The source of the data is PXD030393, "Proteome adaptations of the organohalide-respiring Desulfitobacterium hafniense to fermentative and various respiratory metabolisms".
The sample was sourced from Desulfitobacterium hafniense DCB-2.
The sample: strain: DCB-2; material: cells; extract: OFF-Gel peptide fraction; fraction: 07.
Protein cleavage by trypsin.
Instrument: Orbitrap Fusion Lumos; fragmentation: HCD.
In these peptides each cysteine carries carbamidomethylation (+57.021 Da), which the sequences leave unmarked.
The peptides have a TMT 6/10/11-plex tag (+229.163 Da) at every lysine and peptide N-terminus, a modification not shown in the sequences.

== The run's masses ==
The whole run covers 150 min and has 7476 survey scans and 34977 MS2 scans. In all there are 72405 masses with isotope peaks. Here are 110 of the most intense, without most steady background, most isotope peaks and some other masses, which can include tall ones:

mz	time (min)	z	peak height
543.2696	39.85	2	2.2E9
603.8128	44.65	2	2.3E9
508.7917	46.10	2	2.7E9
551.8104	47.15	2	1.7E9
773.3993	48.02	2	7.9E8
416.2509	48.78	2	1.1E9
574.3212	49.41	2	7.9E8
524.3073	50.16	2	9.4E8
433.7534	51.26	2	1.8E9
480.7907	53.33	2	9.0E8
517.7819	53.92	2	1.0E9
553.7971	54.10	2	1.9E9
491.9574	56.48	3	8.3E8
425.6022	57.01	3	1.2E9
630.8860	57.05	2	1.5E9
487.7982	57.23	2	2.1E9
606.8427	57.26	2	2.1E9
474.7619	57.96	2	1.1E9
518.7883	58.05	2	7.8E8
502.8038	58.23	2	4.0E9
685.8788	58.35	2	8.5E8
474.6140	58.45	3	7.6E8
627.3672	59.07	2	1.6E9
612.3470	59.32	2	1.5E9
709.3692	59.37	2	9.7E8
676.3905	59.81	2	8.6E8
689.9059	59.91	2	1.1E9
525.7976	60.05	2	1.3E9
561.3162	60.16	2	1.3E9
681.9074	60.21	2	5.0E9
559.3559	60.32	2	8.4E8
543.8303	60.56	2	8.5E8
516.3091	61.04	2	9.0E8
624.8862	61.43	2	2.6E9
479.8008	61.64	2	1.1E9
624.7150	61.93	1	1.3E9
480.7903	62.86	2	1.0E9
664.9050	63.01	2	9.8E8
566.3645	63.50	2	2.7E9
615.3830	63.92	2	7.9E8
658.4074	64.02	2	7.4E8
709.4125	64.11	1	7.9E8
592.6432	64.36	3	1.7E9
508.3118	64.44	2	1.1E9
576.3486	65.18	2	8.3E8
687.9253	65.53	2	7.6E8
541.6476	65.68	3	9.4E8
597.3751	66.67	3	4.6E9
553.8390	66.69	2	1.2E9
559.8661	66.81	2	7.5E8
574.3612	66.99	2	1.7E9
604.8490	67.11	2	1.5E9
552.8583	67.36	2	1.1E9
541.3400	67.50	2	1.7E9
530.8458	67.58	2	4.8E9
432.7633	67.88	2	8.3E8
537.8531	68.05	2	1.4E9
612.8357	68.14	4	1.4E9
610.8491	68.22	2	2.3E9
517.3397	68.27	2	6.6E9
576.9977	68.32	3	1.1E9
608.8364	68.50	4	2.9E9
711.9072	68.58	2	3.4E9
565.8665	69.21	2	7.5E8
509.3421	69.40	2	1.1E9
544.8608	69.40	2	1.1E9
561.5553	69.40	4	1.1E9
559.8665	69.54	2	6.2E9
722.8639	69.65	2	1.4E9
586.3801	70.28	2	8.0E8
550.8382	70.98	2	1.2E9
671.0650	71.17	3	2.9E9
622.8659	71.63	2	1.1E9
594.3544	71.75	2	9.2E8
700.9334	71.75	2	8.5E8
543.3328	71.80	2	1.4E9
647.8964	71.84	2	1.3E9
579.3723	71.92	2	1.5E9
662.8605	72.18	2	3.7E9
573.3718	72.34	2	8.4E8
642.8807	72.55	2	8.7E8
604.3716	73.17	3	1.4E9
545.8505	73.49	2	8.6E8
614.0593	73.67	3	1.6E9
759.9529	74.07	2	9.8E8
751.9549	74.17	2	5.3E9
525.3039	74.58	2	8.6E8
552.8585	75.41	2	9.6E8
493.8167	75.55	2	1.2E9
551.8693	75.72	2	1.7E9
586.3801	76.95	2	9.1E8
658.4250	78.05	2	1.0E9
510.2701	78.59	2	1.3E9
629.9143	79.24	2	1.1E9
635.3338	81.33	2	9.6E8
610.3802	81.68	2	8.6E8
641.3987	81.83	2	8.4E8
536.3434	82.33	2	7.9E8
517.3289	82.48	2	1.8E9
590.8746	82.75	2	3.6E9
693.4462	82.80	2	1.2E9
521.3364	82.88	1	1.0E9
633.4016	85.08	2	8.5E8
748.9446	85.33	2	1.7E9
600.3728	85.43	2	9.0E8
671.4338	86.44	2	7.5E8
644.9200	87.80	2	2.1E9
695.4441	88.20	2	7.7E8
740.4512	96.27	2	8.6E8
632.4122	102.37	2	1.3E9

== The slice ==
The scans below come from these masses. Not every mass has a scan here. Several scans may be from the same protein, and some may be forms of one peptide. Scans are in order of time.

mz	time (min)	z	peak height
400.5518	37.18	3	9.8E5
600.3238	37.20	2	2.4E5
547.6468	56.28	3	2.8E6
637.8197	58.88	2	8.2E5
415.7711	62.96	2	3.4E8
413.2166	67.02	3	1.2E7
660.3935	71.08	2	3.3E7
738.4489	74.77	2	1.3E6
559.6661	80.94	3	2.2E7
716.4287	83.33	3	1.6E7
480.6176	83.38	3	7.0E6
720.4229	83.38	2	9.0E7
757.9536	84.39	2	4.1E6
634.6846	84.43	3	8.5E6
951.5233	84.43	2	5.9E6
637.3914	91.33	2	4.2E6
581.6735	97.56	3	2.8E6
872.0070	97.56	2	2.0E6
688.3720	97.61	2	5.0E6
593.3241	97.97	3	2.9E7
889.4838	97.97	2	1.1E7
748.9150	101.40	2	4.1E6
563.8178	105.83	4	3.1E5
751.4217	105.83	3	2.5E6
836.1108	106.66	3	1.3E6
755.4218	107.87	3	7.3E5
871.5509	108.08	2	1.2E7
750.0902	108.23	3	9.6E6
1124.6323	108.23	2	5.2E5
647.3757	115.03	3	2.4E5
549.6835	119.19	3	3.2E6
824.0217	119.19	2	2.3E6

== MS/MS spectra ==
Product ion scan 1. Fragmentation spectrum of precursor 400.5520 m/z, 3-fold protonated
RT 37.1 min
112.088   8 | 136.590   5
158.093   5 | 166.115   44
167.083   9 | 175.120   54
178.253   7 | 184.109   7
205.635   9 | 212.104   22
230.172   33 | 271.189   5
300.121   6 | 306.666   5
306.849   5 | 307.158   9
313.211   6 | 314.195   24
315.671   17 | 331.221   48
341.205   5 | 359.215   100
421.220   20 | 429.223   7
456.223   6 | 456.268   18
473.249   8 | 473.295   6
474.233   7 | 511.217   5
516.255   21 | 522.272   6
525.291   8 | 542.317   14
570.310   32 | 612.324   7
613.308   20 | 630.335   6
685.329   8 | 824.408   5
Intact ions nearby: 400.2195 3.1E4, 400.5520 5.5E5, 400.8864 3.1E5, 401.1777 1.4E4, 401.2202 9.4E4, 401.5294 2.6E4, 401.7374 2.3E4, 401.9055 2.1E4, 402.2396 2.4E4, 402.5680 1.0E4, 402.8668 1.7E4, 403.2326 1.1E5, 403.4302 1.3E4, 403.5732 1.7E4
Annotated peaks:
* 175.12 = y1 +R
* 331.22 = y2 +R
* 166.12 = y2++
* 630.34 = y5 +PSD
* 315.67 = y5++
* 421.22 = y7++ +PN
* 359.22 = b1 +E
* 456.27 = b2 +P
* 570.31 = b3 +N
* 158.09 = y1-NH3
* 313.21 = y2-H2O
* 314.20 = y2-NH3
* 429.22 = y3-NH3
* 516.26 = y4-NH3
* 612.32 = y5-H2O
* 613.31 = y5-NH3
* 306.67 = y5-H2O++
* 307.16 = y5-NH3++
* 824.41 = y7-NH3
* 542.32 = a3
* 184.11 = int. PN-CO
* 212.10 = int. PN
* 300.12 = int. PSD
* 456.22 = int. PSDR
* 511.22 = int. PNPSD
* 112.09 = imm. R-NH3
* 230.17 = cleaved tag
Peptide call: EPNPSDRR
Assignment confidence: 99%
Source protein: Transcriptional regulator, MarR family (Dhaf_2084, B8FRY3)

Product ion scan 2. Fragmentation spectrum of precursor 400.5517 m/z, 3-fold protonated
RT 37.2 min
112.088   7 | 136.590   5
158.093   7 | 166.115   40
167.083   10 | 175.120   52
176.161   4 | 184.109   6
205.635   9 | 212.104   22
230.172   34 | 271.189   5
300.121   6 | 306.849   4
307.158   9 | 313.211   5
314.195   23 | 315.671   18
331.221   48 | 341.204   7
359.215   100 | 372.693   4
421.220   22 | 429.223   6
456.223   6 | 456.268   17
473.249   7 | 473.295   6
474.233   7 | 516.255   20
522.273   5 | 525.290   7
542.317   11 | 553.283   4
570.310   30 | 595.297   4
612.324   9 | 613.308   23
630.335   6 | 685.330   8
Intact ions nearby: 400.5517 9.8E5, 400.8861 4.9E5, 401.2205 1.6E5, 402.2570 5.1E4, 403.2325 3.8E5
The same precursor as scan 1 and at about the same time. Recurring here: scan 1's b2, b3, y1, y2, y2++, y5, y5++ and y7++.
Annotated peaks:
* 175.12 = y1 +R
* 331.22 = y2 +R
* 166.12 = y2++
* 630.34 = y5 +PSD
* 315.67 = y5++
* 372.69 = y6++ +N
* 421.22 = y7++ +P
* 359.22 = b1 +E
* 456.27 = b2 +P
* 570.31 = b3 +N
* 158.09 = y1-NH3
* 313.21 = y2-H2O
* 314.20 = y2-NH3
* 429.22 = y3-NH3
* 516.26 = y4-NH3
* 612.32 = y5-H2O
* 613.31 = y5-NH3
* 307.16 = y5-NH3++
* 553.28 = b3-NH3
* 542.32 = a3
* 184.11 = int. PN-CO
* 212.10 = int. PN
* 300.12 = int. PSD
* 456.22 = int. PSDR
* 112.09 = imm. R-NH3
* 230.17 = cleaved tag
Peptide call: EPNPSDRR
Assignment confidence: 99%
Source protein: Transcriptional regulator, MarR family (Dhaf_2084, B8FRY3)

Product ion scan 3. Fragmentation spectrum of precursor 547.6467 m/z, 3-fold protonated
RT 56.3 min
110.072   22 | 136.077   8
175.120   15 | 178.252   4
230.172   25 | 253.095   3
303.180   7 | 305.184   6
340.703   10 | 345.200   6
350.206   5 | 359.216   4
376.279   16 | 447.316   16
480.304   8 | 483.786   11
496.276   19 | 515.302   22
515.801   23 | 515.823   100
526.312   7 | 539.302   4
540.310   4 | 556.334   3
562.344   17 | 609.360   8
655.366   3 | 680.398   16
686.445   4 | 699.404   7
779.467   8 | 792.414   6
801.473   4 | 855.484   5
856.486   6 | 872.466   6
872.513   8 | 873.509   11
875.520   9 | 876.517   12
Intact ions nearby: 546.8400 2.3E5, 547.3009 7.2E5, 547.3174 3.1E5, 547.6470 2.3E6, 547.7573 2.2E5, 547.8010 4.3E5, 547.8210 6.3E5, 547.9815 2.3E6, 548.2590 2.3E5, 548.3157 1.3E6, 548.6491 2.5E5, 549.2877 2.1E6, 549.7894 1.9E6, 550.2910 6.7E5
Annotated peaks:
* 376.28 = y1 +K
* 447.32 = y2 +A
* 562.34 = y3 +D
* 699.40 = y4 +H
* 350.21 = y4++
* 359.22 = b1 +E
* 496.28 = b2 +H
* 609.36 = b3 +L
* 305.18 = b3++
* 680.40 = b4 +A
* 340.70 = b4++
* 779.47 = b5 +V
* 110.07 = imm. H
* 136.08 = imm. Y
* 230.17 = cleaved tag
Peptide call: EHLAVYHDAK
Assignment confidence: 99%
Source protein: Peptidase C14, ICE, catalytic subunit p20, active site (Dhaf_4147, B8FTR3)

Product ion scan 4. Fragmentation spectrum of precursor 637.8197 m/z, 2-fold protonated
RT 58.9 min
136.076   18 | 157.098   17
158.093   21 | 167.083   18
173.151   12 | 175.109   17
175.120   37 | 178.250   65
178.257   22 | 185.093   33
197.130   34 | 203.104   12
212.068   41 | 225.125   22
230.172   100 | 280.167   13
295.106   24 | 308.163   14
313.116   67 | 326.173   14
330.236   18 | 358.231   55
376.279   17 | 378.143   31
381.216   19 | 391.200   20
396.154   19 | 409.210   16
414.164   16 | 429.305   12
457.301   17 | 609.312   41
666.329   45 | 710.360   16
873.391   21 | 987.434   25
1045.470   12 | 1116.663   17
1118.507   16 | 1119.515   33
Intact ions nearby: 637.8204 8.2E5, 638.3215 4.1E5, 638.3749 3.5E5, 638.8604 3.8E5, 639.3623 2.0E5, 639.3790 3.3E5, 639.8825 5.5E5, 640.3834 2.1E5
Annotated peaks:
* 175.12 = y1 +R
* 666.33 = y5
* 609.31 = b3 +TYD
* 710.36 = b4 +T
* 873.39 = b5 +M(diox)
* 987.43 = b6 +N
* 158.09 = y1-NH3
* 136.08 = imm. Y
* 230.17 = cleaved tag
Peptide call: TYDTM(diox)NLR
Assignment confidence: 90%
Source protein: Elongation factor G (Dhaf_2972, B8FYS2)

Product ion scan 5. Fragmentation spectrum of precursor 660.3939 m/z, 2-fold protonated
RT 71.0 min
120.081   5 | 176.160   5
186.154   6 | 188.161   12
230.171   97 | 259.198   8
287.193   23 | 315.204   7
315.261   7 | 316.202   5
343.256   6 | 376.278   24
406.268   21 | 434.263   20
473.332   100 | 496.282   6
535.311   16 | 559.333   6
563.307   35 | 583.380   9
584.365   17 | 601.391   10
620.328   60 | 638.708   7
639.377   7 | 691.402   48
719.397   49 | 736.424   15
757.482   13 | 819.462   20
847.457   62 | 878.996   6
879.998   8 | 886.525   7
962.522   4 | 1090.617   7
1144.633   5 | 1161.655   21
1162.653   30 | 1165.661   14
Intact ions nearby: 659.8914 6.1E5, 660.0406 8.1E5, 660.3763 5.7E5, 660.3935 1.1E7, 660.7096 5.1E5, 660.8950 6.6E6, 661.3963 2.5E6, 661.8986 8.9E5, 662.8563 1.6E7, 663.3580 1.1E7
Annotated peaks:
* 376.28 = y1 +K
* 473.33 = y2 +P
* 601.39 = y3 +Q
* 757.48 = y5 +GV
* 886.53 = y6 +E
* 287.19 = b1 +G
* 434.26 = b2 +F
* 563.31 = b3 +E
* 620.33 = b4 +G
* 719.40 = b5 +V
* 847.46 = b6 +Q
* 583.38 = y3-H2O
* 584.37 = y3-NH3
* 259.20 = a1
* 406.27 = a2
* 535.31 = a3
* 691.40 = a5
* 819.46 = a6
* 120.08 = imm. F
* 230.17 = cleaved tag
Peptide call: GFEGVQPK
Assignment confidence: 99%
Source protein: Methicillin resistance protein (Dhaf_4843, B8FZ86)

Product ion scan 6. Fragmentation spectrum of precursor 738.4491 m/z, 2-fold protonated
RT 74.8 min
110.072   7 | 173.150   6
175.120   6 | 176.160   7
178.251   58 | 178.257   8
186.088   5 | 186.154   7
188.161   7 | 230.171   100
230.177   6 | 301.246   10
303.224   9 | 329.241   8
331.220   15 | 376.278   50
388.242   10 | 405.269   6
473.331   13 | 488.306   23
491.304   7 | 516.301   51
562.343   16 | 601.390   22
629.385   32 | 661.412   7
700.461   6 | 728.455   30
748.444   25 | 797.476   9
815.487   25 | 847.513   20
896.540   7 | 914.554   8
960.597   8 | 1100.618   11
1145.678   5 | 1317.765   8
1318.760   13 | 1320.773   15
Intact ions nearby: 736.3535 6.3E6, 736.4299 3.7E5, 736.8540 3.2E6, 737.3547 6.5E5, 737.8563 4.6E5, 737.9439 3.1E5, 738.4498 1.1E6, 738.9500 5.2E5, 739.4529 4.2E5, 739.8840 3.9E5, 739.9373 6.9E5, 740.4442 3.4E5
Annotated peaks:
* 376.28 = y1 +K
* 491.30 = y2 +D
* 562.34 = y3 +A
* 661.41 = y4 +V
* 748.44 = y5 +S
* 847.51 = y6 +V
* 960.60 = y7 +I
* 1145.68 = y9 +GQ
* 331.22 = b1 +T
* 388.24 = b2 +G
* 516.30 = b3 +Q
* 629.39 = b4 +I
* 728.46 = b5 +V
* 815.49 = b6 +S
* 914.55 = b7 +V
* 1100.62 = b9 +AD
* 797.48 = b6-H2O
* 896.54 = b7-H2O
* 303.22 = a1
* 488.31 = a3
* 601.39 = a4
* 700.46 = a5
* 186.09 = int. GQ
* 230.17 = cleaved tag
Peptide call: TGQIVSVADK
Assignment confidence: 99%
Source protein: Glycine--tRNA ligase beta subunit (glyS, B8FUJ0)

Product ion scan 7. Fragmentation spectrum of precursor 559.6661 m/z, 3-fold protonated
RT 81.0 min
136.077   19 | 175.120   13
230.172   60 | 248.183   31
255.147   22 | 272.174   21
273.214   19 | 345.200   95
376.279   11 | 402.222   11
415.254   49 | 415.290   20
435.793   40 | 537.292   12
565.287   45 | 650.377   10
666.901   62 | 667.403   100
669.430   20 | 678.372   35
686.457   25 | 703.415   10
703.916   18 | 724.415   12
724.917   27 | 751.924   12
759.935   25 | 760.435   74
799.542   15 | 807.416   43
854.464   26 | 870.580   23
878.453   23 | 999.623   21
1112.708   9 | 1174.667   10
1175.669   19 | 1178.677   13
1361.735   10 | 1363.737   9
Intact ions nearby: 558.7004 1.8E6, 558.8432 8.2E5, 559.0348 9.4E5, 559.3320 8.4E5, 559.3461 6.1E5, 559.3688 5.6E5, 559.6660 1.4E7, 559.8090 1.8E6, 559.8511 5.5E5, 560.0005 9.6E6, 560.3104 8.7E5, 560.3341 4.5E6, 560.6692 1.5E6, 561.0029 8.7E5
Annotated peaks: none
Peptide call: no reliable match

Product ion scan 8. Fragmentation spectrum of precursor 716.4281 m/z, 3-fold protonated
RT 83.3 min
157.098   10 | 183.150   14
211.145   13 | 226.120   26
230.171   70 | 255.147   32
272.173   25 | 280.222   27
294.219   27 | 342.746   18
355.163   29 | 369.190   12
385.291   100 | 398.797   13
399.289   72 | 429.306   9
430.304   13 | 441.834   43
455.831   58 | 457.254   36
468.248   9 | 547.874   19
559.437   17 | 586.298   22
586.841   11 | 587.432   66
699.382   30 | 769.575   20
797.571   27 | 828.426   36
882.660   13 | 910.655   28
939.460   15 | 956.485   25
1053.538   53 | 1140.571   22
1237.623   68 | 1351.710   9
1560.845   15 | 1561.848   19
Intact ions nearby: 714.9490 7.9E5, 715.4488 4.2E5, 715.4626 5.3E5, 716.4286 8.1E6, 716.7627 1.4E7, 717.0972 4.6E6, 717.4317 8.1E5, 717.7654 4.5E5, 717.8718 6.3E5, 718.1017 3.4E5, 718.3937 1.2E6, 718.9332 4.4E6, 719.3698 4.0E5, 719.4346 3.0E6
Annotated peaks:
* 272.17 = y2 +PR
* 457.25 = y4 +AN
* 586.30 = y5 +E
* 699.38 = y6 +I
* 828.43 = y7 +E
* 956.49 = y8 +Q
* 1053.54 = y9 +P
* 1140.57 = y10 +S
* 1237.62 = y11 +P
* 1560.85 = y14 +PIL
* 587.43 = b1 +K
* 294.22 = b1++
* 342.75 = b2++ +P
* 797.57 = b3 +I
* 399.29 = b3++
* 910.66 = b4 +L
* 455.83 = b4++
* 547.87 = b6++ +PS
* 255.15 = y2-NH3
* 369.19 = y3-NH3
* 939.46 = y8-NH3
* 559.44 = a1
* 769.58 = a3
* 882.66 = a4
* 183.15 = int. PI-CO
* 211.15 = int. PI
* 226.12 = int. PQ
* 355.16 = int. PQE
* 468.25 = int. PQEI
* 230.17 = cleaved tag
* 1561.85 = y14 13C
Peptide call: KPILPSPQEIEANPR
Assignment confidence: 99%
Source protein: Ribosomal RNA small subunit methyltransferase H (rsmH, B8FT64)

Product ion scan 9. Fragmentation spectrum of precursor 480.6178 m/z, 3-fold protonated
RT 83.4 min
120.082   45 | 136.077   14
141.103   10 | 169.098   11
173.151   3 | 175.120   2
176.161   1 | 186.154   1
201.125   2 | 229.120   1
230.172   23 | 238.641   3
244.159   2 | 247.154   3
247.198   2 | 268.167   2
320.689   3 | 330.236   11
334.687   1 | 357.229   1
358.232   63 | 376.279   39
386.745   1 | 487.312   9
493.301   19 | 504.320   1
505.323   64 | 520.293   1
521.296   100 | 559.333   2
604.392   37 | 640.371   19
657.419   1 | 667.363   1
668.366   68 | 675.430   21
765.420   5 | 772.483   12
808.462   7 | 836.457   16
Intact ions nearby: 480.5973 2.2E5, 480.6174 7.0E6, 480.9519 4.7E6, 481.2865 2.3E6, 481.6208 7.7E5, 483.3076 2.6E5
Annotated peaks:
* 376.28 = y1 +K
* 505.32 = y2 +E
* 604.39 = y3 +V
* 675.43 = y4 +A
* 772.48 = y5 +P
* 386.75 = y5++
* 358.23 = b1 +Q
* 521.30 = b2 +Y
* 668.37 = b3 +F
* 765.42 = b4 +P
* 836.46 = b5 +A
* 487.31 = y2-H2O
* 244.16 = y2-H2O++
* 657.42 = y4-H2O
* 330.24 = a1
* 493.30 = a2
* 640.37 = a3
* 808.46 = a5
* 141.10 = int. PA-CO
* 169.10 = int. PA
* 201.13 = int. VE-CO
* 229.12 = int. VE
* 268.17 = int. PAV
* 120.08 = imm. F
* 136.08 = imm. Y
* 230.17 = cleaved tag
Peptide call: QYFPAVEK
Assignment confidence: 99%
Source protein: Elongation factor G (Dhaf_2972, B8FYS2)

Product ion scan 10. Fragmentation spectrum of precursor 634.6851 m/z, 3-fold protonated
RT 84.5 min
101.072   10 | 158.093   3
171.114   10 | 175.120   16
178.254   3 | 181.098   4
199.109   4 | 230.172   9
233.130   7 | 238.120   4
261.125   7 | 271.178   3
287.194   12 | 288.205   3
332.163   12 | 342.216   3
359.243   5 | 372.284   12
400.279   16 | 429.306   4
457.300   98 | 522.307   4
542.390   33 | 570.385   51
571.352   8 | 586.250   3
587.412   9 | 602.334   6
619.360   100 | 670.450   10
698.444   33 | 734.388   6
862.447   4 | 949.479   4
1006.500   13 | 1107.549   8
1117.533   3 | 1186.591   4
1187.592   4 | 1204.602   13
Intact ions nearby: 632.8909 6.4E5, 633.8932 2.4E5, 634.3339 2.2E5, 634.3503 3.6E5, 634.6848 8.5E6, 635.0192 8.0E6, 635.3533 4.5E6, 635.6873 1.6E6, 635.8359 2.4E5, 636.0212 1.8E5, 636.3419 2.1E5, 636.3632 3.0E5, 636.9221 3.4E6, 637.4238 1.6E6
Annotated peaks:
* 175.12 = y1 +R
* 288.21 = y2 +L
* 359.24 = y3 +A
* 522.31 = y4 +Y
* 619.36 = y5 +P
* 734.39 = y6 +D
* 862.45 = y7 +Q
* 949.48 = y8 +S
* 1006.50 = y9 +G
* 1107.55 = y10 +T
* 1204.60 = y11 +P
* 287.19 = b1 +G
* 400.28 = b2 +I
* 457.30 = b3 +G
* 570.39 = b4 +I
* 698.44 = b5 +Q
* 158.09 = y1-NH3
* 271.18 = y2-NH3
* 342.22 = y3-NH3
* 602.33 = y5-NH3
* 1186.59 = y11-H2O
* 372.28 = a2
* 429.31 = a3
* 542.39 = a4
* 670.45 = a5
* 171.11 = int. IG
* 181.10 = int. PT-H2O
* 199.11 = int. PT
* 233.13 = int. PY-CO
* 261.13 = int. PY
* 332.16 = int. PYA
* 586.25 = int. PTGSQD
* 101.07 = imm. Q
* 230.17 = cleaved tag
* 1187.59 = y11-H2O 13C
Peptide call: GIGIQPTGSQDPYALR
Assignment confidence: 99%
Source protein: Glycine--tRNA ligase beta subunit (glyS, B8FUJ0)

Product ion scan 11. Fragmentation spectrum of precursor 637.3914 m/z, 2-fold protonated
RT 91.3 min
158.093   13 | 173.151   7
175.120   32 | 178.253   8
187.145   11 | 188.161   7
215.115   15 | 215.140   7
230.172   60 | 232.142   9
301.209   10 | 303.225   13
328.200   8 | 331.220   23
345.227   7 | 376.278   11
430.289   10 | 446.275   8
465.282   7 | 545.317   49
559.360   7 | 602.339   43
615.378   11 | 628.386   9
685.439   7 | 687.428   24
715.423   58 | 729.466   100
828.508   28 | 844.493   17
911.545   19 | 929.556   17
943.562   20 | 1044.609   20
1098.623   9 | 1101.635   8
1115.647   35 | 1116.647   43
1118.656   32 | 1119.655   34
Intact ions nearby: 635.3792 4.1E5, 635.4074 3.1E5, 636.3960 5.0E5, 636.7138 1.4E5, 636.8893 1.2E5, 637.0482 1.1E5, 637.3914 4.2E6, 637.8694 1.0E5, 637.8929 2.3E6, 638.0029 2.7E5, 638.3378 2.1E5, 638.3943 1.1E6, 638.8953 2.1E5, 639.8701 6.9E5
Annotated peaks:
* 175.12 = y1 +R
* 232.14 = y2 +G
* 345.23 = y3 +I
* 446.28 = y4 +T
* 559.36 = y5 +L
* 729.47 = y7 +GI
* 844.49 = y8 +D
* 943.56 = y9 +V
* 331.22 = b1 +T
* 430.29 = b2 +V
* 545.32 = b3 +D
* 602.34 = b4 +G
* 715.42 = b5 +I
* 828.51 = b6 +L
* 929.56 = b7 +T
* 158.09 = y1-NH3
* 215.12 = y2-NH3
* 328.20 = y3-NH3
* 911.55 = b7-H2O
* 303.23 = a1
* 687.43 = a5
* 628.39 = precursor-H2O++
* 187.15 = int. LT-CO
* 215.14 = int. LT
* 230.17 = cleaved tag
Peptide call: TVDGILTIGR
Assignment confidence: 99%
Source protein: Peptidase C14, ICE, catalytic subunit p20, active site (Dhaf_4147, B8FTR3)

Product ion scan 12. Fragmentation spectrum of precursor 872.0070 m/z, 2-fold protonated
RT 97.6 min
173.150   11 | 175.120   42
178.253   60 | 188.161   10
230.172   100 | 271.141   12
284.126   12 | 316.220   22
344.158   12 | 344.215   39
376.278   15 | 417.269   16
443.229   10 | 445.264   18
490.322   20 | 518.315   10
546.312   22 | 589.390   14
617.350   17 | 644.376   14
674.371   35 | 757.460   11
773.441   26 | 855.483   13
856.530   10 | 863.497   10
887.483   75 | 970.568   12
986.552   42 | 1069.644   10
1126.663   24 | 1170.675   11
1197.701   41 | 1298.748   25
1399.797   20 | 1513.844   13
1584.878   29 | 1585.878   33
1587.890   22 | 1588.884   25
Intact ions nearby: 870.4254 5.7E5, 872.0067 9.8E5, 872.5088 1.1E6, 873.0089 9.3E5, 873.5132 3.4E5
Annotated peaks:
* 175.12 = y1 +R
* 644.38 = y6
* 757.46 = y7 +I
* 856.53 = y8 +V
* 970.57 = y9 +N
* 1069.64 = y10 +V
* 1126.66 = y11 +G
* 1197.70 = y12 +A
* 1298.75 = y13 +T
* 1399.80 = y14 +T
* 344.22 = b1 +N
* 445.26 = b2 +T
* 546.31 = b3 +T
* 617.35 = b4 +A
* 674.37 = b5 +G
* 773.44 = b6 +V
* 887.48 = b7 +N
* 986.55 = b8 +V
* 1170.68 = b10 +IA
* 344.16 = y3-NH3
* 443.23 = y4-NH3
* 316.22 = a1
* 417.27 = a2
* 518.32 = a3
* 863.50 = precursor-NH3++
* 271.14 = int. GVN
* 230.17 = cleaved tag
Peptide call: NTTAGVNVIALVGER
Assignment confidence: 99%
Source protein: Peptidase C14, ICE, catalytic subunit p20, active site (Dhaf_4147, B8FTR3)

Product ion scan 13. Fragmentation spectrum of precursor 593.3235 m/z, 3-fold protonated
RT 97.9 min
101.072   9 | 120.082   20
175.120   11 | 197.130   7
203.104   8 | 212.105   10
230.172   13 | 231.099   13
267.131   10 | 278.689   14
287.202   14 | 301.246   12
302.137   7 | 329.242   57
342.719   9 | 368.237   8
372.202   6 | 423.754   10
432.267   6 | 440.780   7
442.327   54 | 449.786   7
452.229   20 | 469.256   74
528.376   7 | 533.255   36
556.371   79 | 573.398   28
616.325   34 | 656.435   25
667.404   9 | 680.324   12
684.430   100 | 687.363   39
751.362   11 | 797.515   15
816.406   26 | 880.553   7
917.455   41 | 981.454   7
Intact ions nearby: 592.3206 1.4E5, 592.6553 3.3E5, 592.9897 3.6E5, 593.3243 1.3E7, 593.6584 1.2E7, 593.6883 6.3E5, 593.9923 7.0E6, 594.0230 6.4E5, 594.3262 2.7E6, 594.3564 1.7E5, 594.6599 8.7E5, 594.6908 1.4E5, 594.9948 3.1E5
Annotated peaks:
* 175.12 = y1 +R
* 533.26 = y4 +PNM(ox)
* 267.13 = y4++
* 680.32 = y5 +F
* 751.36 = y6 +A
* 981.45 = y8 +TE
* 329.24 = b1 +V
* 442.33 = b2 +L
* 556.37 = b3 +N
* 684.43 = b4 +Q
* 797.52 = b5 +L
* 372.20 = y3-CH4SO
* 469.26 = y4-CH4SO
* 616.33 = y5-CH4SO
* 687.36 = y6-CH4SO
* 816.41 = y7-CH4SO
* 917.46 = y8-CH4SO
* 667.40 = b4-NH3
* 880.55 = b6-H2O
* 301.25 = a1
* 528.38 = a3
* 656.44 = a4
* 203.10 = int. TE-CO
* 212.11 = int. PN
* 231.10 = int. TE
* 302.14 = int. TEA
* 101.07 = imm. Q
* 120.08 = imm. F
* 230.17 = cleaved tag
Peptide call: VLNQLTEAFPNM(ox)R
Assignment confidence: 99%
Source protein: Elongation factor G (Dhaf_2972, B8FYS2)

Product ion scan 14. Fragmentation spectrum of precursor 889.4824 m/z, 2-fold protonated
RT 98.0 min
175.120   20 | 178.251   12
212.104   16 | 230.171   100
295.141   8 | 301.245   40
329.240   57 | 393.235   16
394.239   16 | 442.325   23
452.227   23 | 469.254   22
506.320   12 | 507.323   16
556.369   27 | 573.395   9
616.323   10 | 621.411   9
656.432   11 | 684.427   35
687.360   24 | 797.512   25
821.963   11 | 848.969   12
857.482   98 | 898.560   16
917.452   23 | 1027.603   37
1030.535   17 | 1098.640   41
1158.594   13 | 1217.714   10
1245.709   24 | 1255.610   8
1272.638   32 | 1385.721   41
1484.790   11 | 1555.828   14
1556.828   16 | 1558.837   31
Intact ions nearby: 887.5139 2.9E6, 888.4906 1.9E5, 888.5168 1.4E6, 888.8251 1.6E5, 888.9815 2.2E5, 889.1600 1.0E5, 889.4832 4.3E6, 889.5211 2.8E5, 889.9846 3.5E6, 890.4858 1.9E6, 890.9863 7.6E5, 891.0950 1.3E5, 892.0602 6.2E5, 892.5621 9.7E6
The same neutral mass as scan 13, in a different charge state and at about the same time. The peaks in common include scan 13's b1, b2, b3, b4, b5 and y1.
Annotated peaks:
* 175.12 = y1 +R
* 329.24 = b1 +V
* 442.33 = b2 +L
* 556.37 = b3 +N
* 684.43 = b4 +Q
* 797.51 = b5 +L
* 898.56 = b6 +T
* 1027.60 = b7 +E
* 1098.64 = b8 +A
* 1245.71 = b9 +F
* 469.25 = y4-CH4SO
* 616.32 = y5-CH4SO
* 687.36 = y6-CH4SO
* 917.45 = y8-CH4SO
* 1030.54 = y9-CH4SO
* 1158.59 = y10-CH4SO
* 1272.64 = y11-CH4SO
* 1385.72 = y12-CH4SO
* 301.25 = a1
* 656.43 = a4
* 1217.71 = a9
* 857.48 = precursor-CH4SO++
* 230.17 = cleaved tag
Peptide call: VLNQLTEAFPNM(ox)R
Assignment confidence: 99%
Source protein: Elongation factor G (Dhaf_2972, B8FYS2)

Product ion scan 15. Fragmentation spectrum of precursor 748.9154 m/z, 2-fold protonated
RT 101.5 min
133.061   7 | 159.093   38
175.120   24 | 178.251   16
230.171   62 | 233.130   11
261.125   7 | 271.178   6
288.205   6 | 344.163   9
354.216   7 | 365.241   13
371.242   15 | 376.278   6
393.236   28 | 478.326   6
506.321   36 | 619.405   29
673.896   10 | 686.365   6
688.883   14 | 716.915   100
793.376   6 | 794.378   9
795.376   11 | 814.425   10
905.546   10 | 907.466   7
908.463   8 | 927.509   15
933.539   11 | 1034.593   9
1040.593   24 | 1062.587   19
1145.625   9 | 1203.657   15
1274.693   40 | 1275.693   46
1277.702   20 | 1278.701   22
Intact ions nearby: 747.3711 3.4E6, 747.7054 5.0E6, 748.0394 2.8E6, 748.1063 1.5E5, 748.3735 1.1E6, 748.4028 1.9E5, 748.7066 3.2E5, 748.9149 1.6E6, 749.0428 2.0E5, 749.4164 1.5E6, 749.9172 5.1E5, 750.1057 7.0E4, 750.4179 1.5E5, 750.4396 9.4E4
Annotated peaks:
* 175.12 = y1 +R
* 288.21 = y2 +I
* 393.24 = b1 +Y
* 506.32 = b2 +L
* 619.41 = b3 +I
* 933.54 = b5 +QW
* 1062.59 = b6 +E
* 271.18 = y2-NH3
* 371.24 = y3-CH4SO
* 686.37 = y5-CH4SO
* 814.43 = y6-CH4SO
* 927.51 = y7-CH4SO
* 1040.59 = y8-CH4SO
* 1145.63 = b7-CH4SO
* 365.24 = a1
* 478.33 = a2
* 905.55 = a5
* 1034.59 = a6
* 716.92 = precursor-CH4SO++
* 159.09 = imm. W
* 230.17 = cleaved tag
Peptide call: YLIQWEM(ox)IR
Assignment confidence: 99%
Source protein: Methicillin resistance protein (Dhaf_4843, B8FZ86)

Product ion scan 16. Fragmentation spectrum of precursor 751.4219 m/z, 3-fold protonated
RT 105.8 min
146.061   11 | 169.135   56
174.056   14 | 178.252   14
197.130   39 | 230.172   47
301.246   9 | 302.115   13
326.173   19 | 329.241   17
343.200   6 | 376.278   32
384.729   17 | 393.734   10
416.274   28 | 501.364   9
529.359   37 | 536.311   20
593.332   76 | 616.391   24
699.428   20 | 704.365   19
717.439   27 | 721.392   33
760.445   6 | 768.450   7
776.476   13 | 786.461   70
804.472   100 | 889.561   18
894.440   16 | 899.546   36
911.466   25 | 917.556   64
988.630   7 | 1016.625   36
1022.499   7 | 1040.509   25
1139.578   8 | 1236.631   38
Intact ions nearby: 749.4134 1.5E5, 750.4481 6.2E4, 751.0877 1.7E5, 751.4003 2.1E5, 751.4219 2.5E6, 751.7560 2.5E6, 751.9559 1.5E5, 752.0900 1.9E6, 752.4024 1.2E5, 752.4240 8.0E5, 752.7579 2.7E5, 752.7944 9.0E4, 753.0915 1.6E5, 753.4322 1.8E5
Annotated peaks:
* 376.28 = y1 +K
* 536.31 = y2 +C
* 593.33 = y3 +G
* 721.39 = y4 +Q
* 911.47 = y5 +W(kyn)
* 1040.51 = y6 +E
* 1139.58 = y7 +V
* 1236.63 = y8 +P
* 329.24 = b1 +V
* 416.27 = b2 +S
* 529.36 = b3 +I
* 616.39 = b4 +S
* 717.44 = b5 +T
* 804.47 = b6 +S
* 917.56 = b7 +L
* 1016.63 = b8 +V
* 704.37 = y4-NH3
* 894.44 = y5-NH3
* 1022.50 = y6-H2O
* 699.43 = b5-H2O
* 786.46 = b6-H2O
* 899.55 = b7-H2O
* 301.25 = a1
* 501.36 = a3
* 776.48 = a6
* 889.56 = a7
* 988.63 = a8
* 169.14 = int. VP-CO
* 197.13 = int. VP
* 326.17 = int. PVE
* 230.17 = cleaved tag
Peptide call: VSISTSLVPVEW(kyn)QGCK
Assignment confidence: 90%
Source protein: Elongation factor G (Dhaf_2972, B8FYS2)

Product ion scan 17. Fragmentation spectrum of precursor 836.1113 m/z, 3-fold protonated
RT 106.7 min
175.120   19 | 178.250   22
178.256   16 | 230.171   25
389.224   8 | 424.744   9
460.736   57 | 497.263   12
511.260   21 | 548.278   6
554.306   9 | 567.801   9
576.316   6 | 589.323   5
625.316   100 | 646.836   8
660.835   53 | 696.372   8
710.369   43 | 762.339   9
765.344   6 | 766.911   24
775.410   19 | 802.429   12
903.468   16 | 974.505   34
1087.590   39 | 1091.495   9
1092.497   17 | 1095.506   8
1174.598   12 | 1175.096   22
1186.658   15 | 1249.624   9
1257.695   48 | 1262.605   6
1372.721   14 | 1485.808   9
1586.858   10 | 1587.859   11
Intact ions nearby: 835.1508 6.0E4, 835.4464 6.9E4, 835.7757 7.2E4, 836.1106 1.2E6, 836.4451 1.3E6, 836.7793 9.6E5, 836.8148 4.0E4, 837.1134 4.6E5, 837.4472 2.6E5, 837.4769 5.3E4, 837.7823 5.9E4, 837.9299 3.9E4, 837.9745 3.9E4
Annotated peaks:
* 175.12 = y1 +R
* 775.41 = y7
* 903.47 = y8 +Q
* 974.51 = y9 +A
* 1087.59 = y10 +L
* 1186.66 = y11 +V
* 1257.70 = y12 +A
* 1372.72 = y13 +D
* 1485.81 = y14 +L
* 1586.86 = y15 +T
* 460.74 = b6++
* 511.26 = b7++ +T
* 567.80 = b8++ +L
* 1249.62 = b9 +D
* 625.32 = b9++
* 660.84 = b10++ +A
* 710.37 = b11++ +V
* 766.91 = b12++ +L
* 802.43 = b13++ +A
* 230.17 = cleaved tag
* 1587.86 = y15 13C
Peptide call: QGARYDTLDAVLAQGSNQITR
Assignment confidence: 90%
Source protein: Glycine--tRNA ligase beta subunit (glyS, B8FUJ0)

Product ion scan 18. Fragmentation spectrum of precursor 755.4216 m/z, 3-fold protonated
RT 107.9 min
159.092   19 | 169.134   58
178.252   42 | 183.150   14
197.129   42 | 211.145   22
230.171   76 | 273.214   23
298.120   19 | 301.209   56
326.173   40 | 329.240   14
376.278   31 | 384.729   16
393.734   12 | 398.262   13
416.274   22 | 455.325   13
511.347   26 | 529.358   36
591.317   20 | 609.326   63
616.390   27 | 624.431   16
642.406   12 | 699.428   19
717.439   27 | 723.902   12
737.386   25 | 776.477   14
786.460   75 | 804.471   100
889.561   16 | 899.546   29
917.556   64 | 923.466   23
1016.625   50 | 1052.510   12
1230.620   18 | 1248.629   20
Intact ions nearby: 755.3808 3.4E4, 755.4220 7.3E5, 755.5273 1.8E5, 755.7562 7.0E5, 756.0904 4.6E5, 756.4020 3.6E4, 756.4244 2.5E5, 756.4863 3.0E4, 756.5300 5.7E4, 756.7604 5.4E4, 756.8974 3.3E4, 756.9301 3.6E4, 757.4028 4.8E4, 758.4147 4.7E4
Annotated peaks: none
Peptide call: no confident match

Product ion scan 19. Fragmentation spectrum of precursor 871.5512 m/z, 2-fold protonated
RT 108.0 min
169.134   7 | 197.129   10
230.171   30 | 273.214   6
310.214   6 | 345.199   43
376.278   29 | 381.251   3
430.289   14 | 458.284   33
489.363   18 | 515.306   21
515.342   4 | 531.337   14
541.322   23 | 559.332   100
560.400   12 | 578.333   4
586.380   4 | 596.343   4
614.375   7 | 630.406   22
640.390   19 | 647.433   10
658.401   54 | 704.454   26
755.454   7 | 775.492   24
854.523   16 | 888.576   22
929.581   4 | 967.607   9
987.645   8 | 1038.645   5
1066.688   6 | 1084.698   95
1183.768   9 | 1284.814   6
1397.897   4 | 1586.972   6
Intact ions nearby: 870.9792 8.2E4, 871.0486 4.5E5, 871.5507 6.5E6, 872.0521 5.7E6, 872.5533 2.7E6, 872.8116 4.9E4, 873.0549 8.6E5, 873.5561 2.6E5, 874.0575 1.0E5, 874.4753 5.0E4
Annotated peaks:
* 376.28 = y1 +K
* 489.36 = y2 +L
* 560.40 = y3 +A
* 647.43 = y4 +S
* 704.45 = y5 +G
* 775.49 = y6 +A
* 888.58 = y7 +L
* 987.65 = y8 +V
* 1084.70 = y9 +P
* 1183.77 = y10 +V
* 1284.81 = y11 +T
* 1397.90 = y12 +L
* 345.20 = b1 +D
* 458.28 = b2 +L
* 559.33 = b3 +T
* 658.40 = b4 +V
* 755.45 = b5 +P
* 854.52 = b6 +V
* 967.61 = b7 +L
* 1038.65 = b8 +A
* 630.41 = y4-NH3
* 1066.69 = y9-H2O
* 541.32 = b3-H2O
* 640.39 = b4-H2O
* 430.29 = a2
* 531.34 = a3
* 169.13 = int. VP-CO
* 197.13 = int. VP
* 310.21 = int. PVL
* 381.25 = int. PVLA
* 230.17 = cleaved tag
Peptide call: DLTVPVLAGSALK
Assignment confidence: 99%
Source protein: Elongation factor G (Dhaf_2972, B8FYS2)

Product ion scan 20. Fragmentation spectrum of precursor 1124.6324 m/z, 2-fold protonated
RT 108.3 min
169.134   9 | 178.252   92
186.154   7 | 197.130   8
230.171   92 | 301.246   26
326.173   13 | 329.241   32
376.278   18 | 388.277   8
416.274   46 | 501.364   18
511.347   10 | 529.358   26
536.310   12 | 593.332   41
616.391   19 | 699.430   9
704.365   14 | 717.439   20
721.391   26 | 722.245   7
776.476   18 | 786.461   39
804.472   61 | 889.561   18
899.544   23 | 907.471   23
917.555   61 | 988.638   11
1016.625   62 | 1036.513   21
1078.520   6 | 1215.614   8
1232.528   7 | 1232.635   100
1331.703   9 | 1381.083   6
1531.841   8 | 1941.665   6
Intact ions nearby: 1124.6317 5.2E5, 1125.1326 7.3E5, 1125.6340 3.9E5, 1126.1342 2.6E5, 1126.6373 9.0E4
Compared with scan 16, the neutral mass is about 3.99 Da lighter. The peaks in common include scan 16's b5, b6, b7, b8, y1, y2, y3 and y4. Shifted by that mass: scan 16's y5 to 907.47, y6 to 1036.51, y8 to 1232.64.
Annotated peaks:
* 376.28 = y1 +K
* 536.31 = y2 +C
* 593.33 = y3 +G
* 721.39 = y4 +Q
* 907.47 = y5 +W
* 1036.51 = y6 +E
* 1232.64 = y8 +PV
* 1331.70 = y9 +V
* 329.24 = b1 +V
* 416.27 = b2 +S
* 529.36 = b3 +I
* 616.39 = b4 +S
* 717.44 = b5 +T
* 804.47 = b6 +S
* 917.56 = b7 +L
* 1016.63 = b8 +V
* 704.37 = y4-NH3
* 1215.61 = y8-NH3
* 511.35 = b3-H2O
* 699.43 = b5-H2O
* 786.46 = b6-H2O
* 899.54 = b7-H2O
* 301.25 = a1
* 388.28 = a2
* 501.36 = a3
* 776.48 = a6
* 889.56 = a7
* 169.13 = int. VP-CO
* 197.13 = int. VP
* 326.17 = int. PVE
* 230.17 = cleaved tag
Peptide call: VSISTSLVPVEWQGCK
Assignment confidence: 99%
Source protein: Elongation factor G (Dhaf_2972, B8FYS2)

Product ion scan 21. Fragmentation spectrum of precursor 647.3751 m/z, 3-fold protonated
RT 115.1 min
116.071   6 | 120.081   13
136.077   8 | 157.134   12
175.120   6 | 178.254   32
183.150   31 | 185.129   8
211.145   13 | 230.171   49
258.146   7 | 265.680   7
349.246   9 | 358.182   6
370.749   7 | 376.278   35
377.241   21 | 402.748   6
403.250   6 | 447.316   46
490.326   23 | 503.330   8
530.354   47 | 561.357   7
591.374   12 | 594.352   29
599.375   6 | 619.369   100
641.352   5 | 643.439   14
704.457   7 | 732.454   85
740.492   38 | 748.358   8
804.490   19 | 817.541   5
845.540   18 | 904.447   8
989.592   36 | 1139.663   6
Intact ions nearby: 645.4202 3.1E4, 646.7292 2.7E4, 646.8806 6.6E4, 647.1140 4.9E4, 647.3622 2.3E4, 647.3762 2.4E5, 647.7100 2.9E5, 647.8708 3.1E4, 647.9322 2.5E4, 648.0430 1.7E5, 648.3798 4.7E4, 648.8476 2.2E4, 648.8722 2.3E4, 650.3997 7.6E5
Annotated peaks: none
Peptide call: none found

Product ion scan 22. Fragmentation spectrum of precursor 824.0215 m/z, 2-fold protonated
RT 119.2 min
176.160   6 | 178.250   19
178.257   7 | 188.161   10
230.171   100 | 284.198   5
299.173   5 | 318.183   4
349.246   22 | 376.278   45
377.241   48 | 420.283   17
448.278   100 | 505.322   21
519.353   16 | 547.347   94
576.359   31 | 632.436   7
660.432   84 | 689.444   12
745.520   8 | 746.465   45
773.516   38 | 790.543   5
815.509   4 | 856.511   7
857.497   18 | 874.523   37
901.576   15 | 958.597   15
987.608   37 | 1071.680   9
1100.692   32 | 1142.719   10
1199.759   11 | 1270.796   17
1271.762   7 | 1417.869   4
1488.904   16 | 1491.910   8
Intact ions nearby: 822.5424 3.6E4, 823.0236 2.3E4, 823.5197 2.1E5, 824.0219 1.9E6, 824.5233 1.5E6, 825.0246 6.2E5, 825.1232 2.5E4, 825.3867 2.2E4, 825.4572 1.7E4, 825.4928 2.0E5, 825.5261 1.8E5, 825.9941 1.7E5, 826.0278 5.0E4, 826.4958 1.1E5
Annotated peaks:
* 376.28 = y1 +K
* 505.32 = y2 +E
* 576.36 = y3 +A
* 689.44 = y4 +L
* 746.47 = y5 +G
* 874.52 = y6 +Q
* 987.61 = y7 +I
* 1100.69 = y8 +L
* 1199.76 = y9 +V
* 1270.80 = y10 +A
* 377.24 = b1 +F
* 448.28 = b2 +A
* 547.35 = b3 +V
* 660.43 = b4 +L
* 773.52 = b5 +I
* 901.58 = b6 +Q
* 958.60 = b7 +G
* 1071.68 = b8 +L
* 1142.72 = b9 +A
* 1271.76 = b10 +E
* 856.51 = y6-H2O
* 857.50 = y6-NH3
* 349.25 = a1
* 420.28 = a2
* 519.35 = a3
* 632.44 = a4
* 745.52 = a5
* 815.51 = precursor-NH3++
* 284.20 = int. AVL
* 299.17 = int. IQG
* 230.17 = cleaved tag
Peptide call: FAVLIQGLAEK
Assignment confidence: 99%
Source protein: Glycine--tRNA ligase beta subunit (glyS, B8FUJ0)

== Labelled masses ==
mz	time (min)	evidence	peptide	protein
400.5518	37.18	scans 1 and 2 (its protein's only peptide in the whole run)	EPNPSDRR	Transcriptional regulator, MarR family (B8FRY3) (rests on one peptide)
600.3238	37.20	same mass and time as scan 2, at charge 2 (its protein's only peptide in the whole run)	EPNPSDRR	Transcriptional regulator, MarR family (B8FRY3) (rests on one peptide)
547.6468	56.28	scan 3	EHLAVYHDAK	Peptidase C14, ICE, catalytic subunit p20, active site (B8FTR3)
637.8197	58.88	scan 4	TYDTM(diox)NLR	Elongation factor G (B8FYS2)
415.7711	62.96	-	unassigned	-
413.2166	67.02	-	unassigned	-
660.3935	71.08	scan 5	GFEGVQPK	Methicillin resistance protein (B8FZ86)
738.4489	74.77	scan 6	TGQIVSVADK	glyS
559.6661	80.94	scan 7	unassigned	-
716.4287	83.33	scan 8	KPILPSPQEIEANPR	rsmH
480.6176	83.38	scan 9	QYFPAVEK	Elongation factor G (B8FYS2)
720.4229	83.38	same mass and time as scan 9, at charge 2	QYFPAVEK	Elongation factor G (B8FYS2)
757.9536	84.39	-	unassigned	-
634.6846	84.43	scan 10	GIGIQPTGSQDPYALR	glyS
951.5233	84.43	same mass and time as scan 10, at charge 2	GIGIQPTGSQDPYALR	glyS
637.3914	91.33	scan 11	TVDGILTIGR	Peptidase C14, ICE, catalytic subunit p20, active site (B8FTR3)
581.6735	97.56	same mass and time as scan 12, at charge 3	NTTAGVNVIALVGER	Peptidase C14, ICE, catalytic subunit p20, active site (B8FTR3)
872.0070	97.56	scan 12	NTTAGVNVIALVGER	Peptidase C14, ICE, catalytic subunit p20, active site (B8FTR3)
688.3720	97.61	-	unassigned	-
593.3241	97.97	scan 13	VLNQLTEAFPNM(ox)R	Elongation factor G (B8FYS2)
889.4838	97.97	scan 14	VLNQLTEAFPNM(ox)R	Elongation factor G (B8FYS2)
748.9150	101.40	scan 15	YLIQWEM(ox)IR	Methicillin resistance protein (B8FZ86)
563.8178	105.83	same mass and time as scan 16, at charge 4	VSISTSLVPVEW(kyn)QGCK	Elongation factor G (B8FYS2)
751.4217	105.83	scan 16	VSISTSLVPVEW(kyn)QGCK	Elongation factor G (B8FYS2)
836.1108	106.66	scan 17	QGARYDTLDAVLAQGSNQITR	glyS
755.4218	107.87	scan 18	unassigned	-
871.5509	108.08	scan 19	DLTVPVLAGSALK	Elongation factor G (B8FYS2)
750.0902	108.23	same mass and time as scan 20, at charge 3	VSISTSLVPVEWQGCK	Elongation factor G (B8FYS2)
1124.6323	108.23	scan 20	VSISTSLVPVEWQGCK	Elongation factor G (B8FYS2)
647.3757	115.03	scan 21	unassigned	-
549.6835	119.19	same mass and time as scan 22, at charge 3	FAVLIQGLAEK	glyS
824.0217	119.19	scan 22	FAVLIQGLAEK	glyS

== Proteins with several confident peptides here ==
- Scans 3, 11 and 12: 3 peptides of Peptidase C14, ICE, catalytic subunit p20, active site (Dhaf_4147, B8FTR3). These scans cover residues 146-155, 179-193 and 372-381 of its 433 residues.
- Scans 4, 9, 13, 14, 16, 19 and 20: 5 peptides of Elongation factor G (Dhaf_2972, B8FYS2). These scans cover residues 3-10, 60-75, 146-158, 251-263 and 513-520 of its 673 residues.
- Scans 5 and 15: 2 peptides of Methicillin resistance protein (Dhaf_4843, B8FZ86). These scans cover residues 140-147 and 270-278 of its 360 residues.
- Scans 6, 10, 17 and 22: 4 peptides of Glycine--tRNA ligase beta subunit (glyS, B8FUJ0). These scans cover residues 53-63, 448-457, 466-481 and 543-563 of its 690 residues.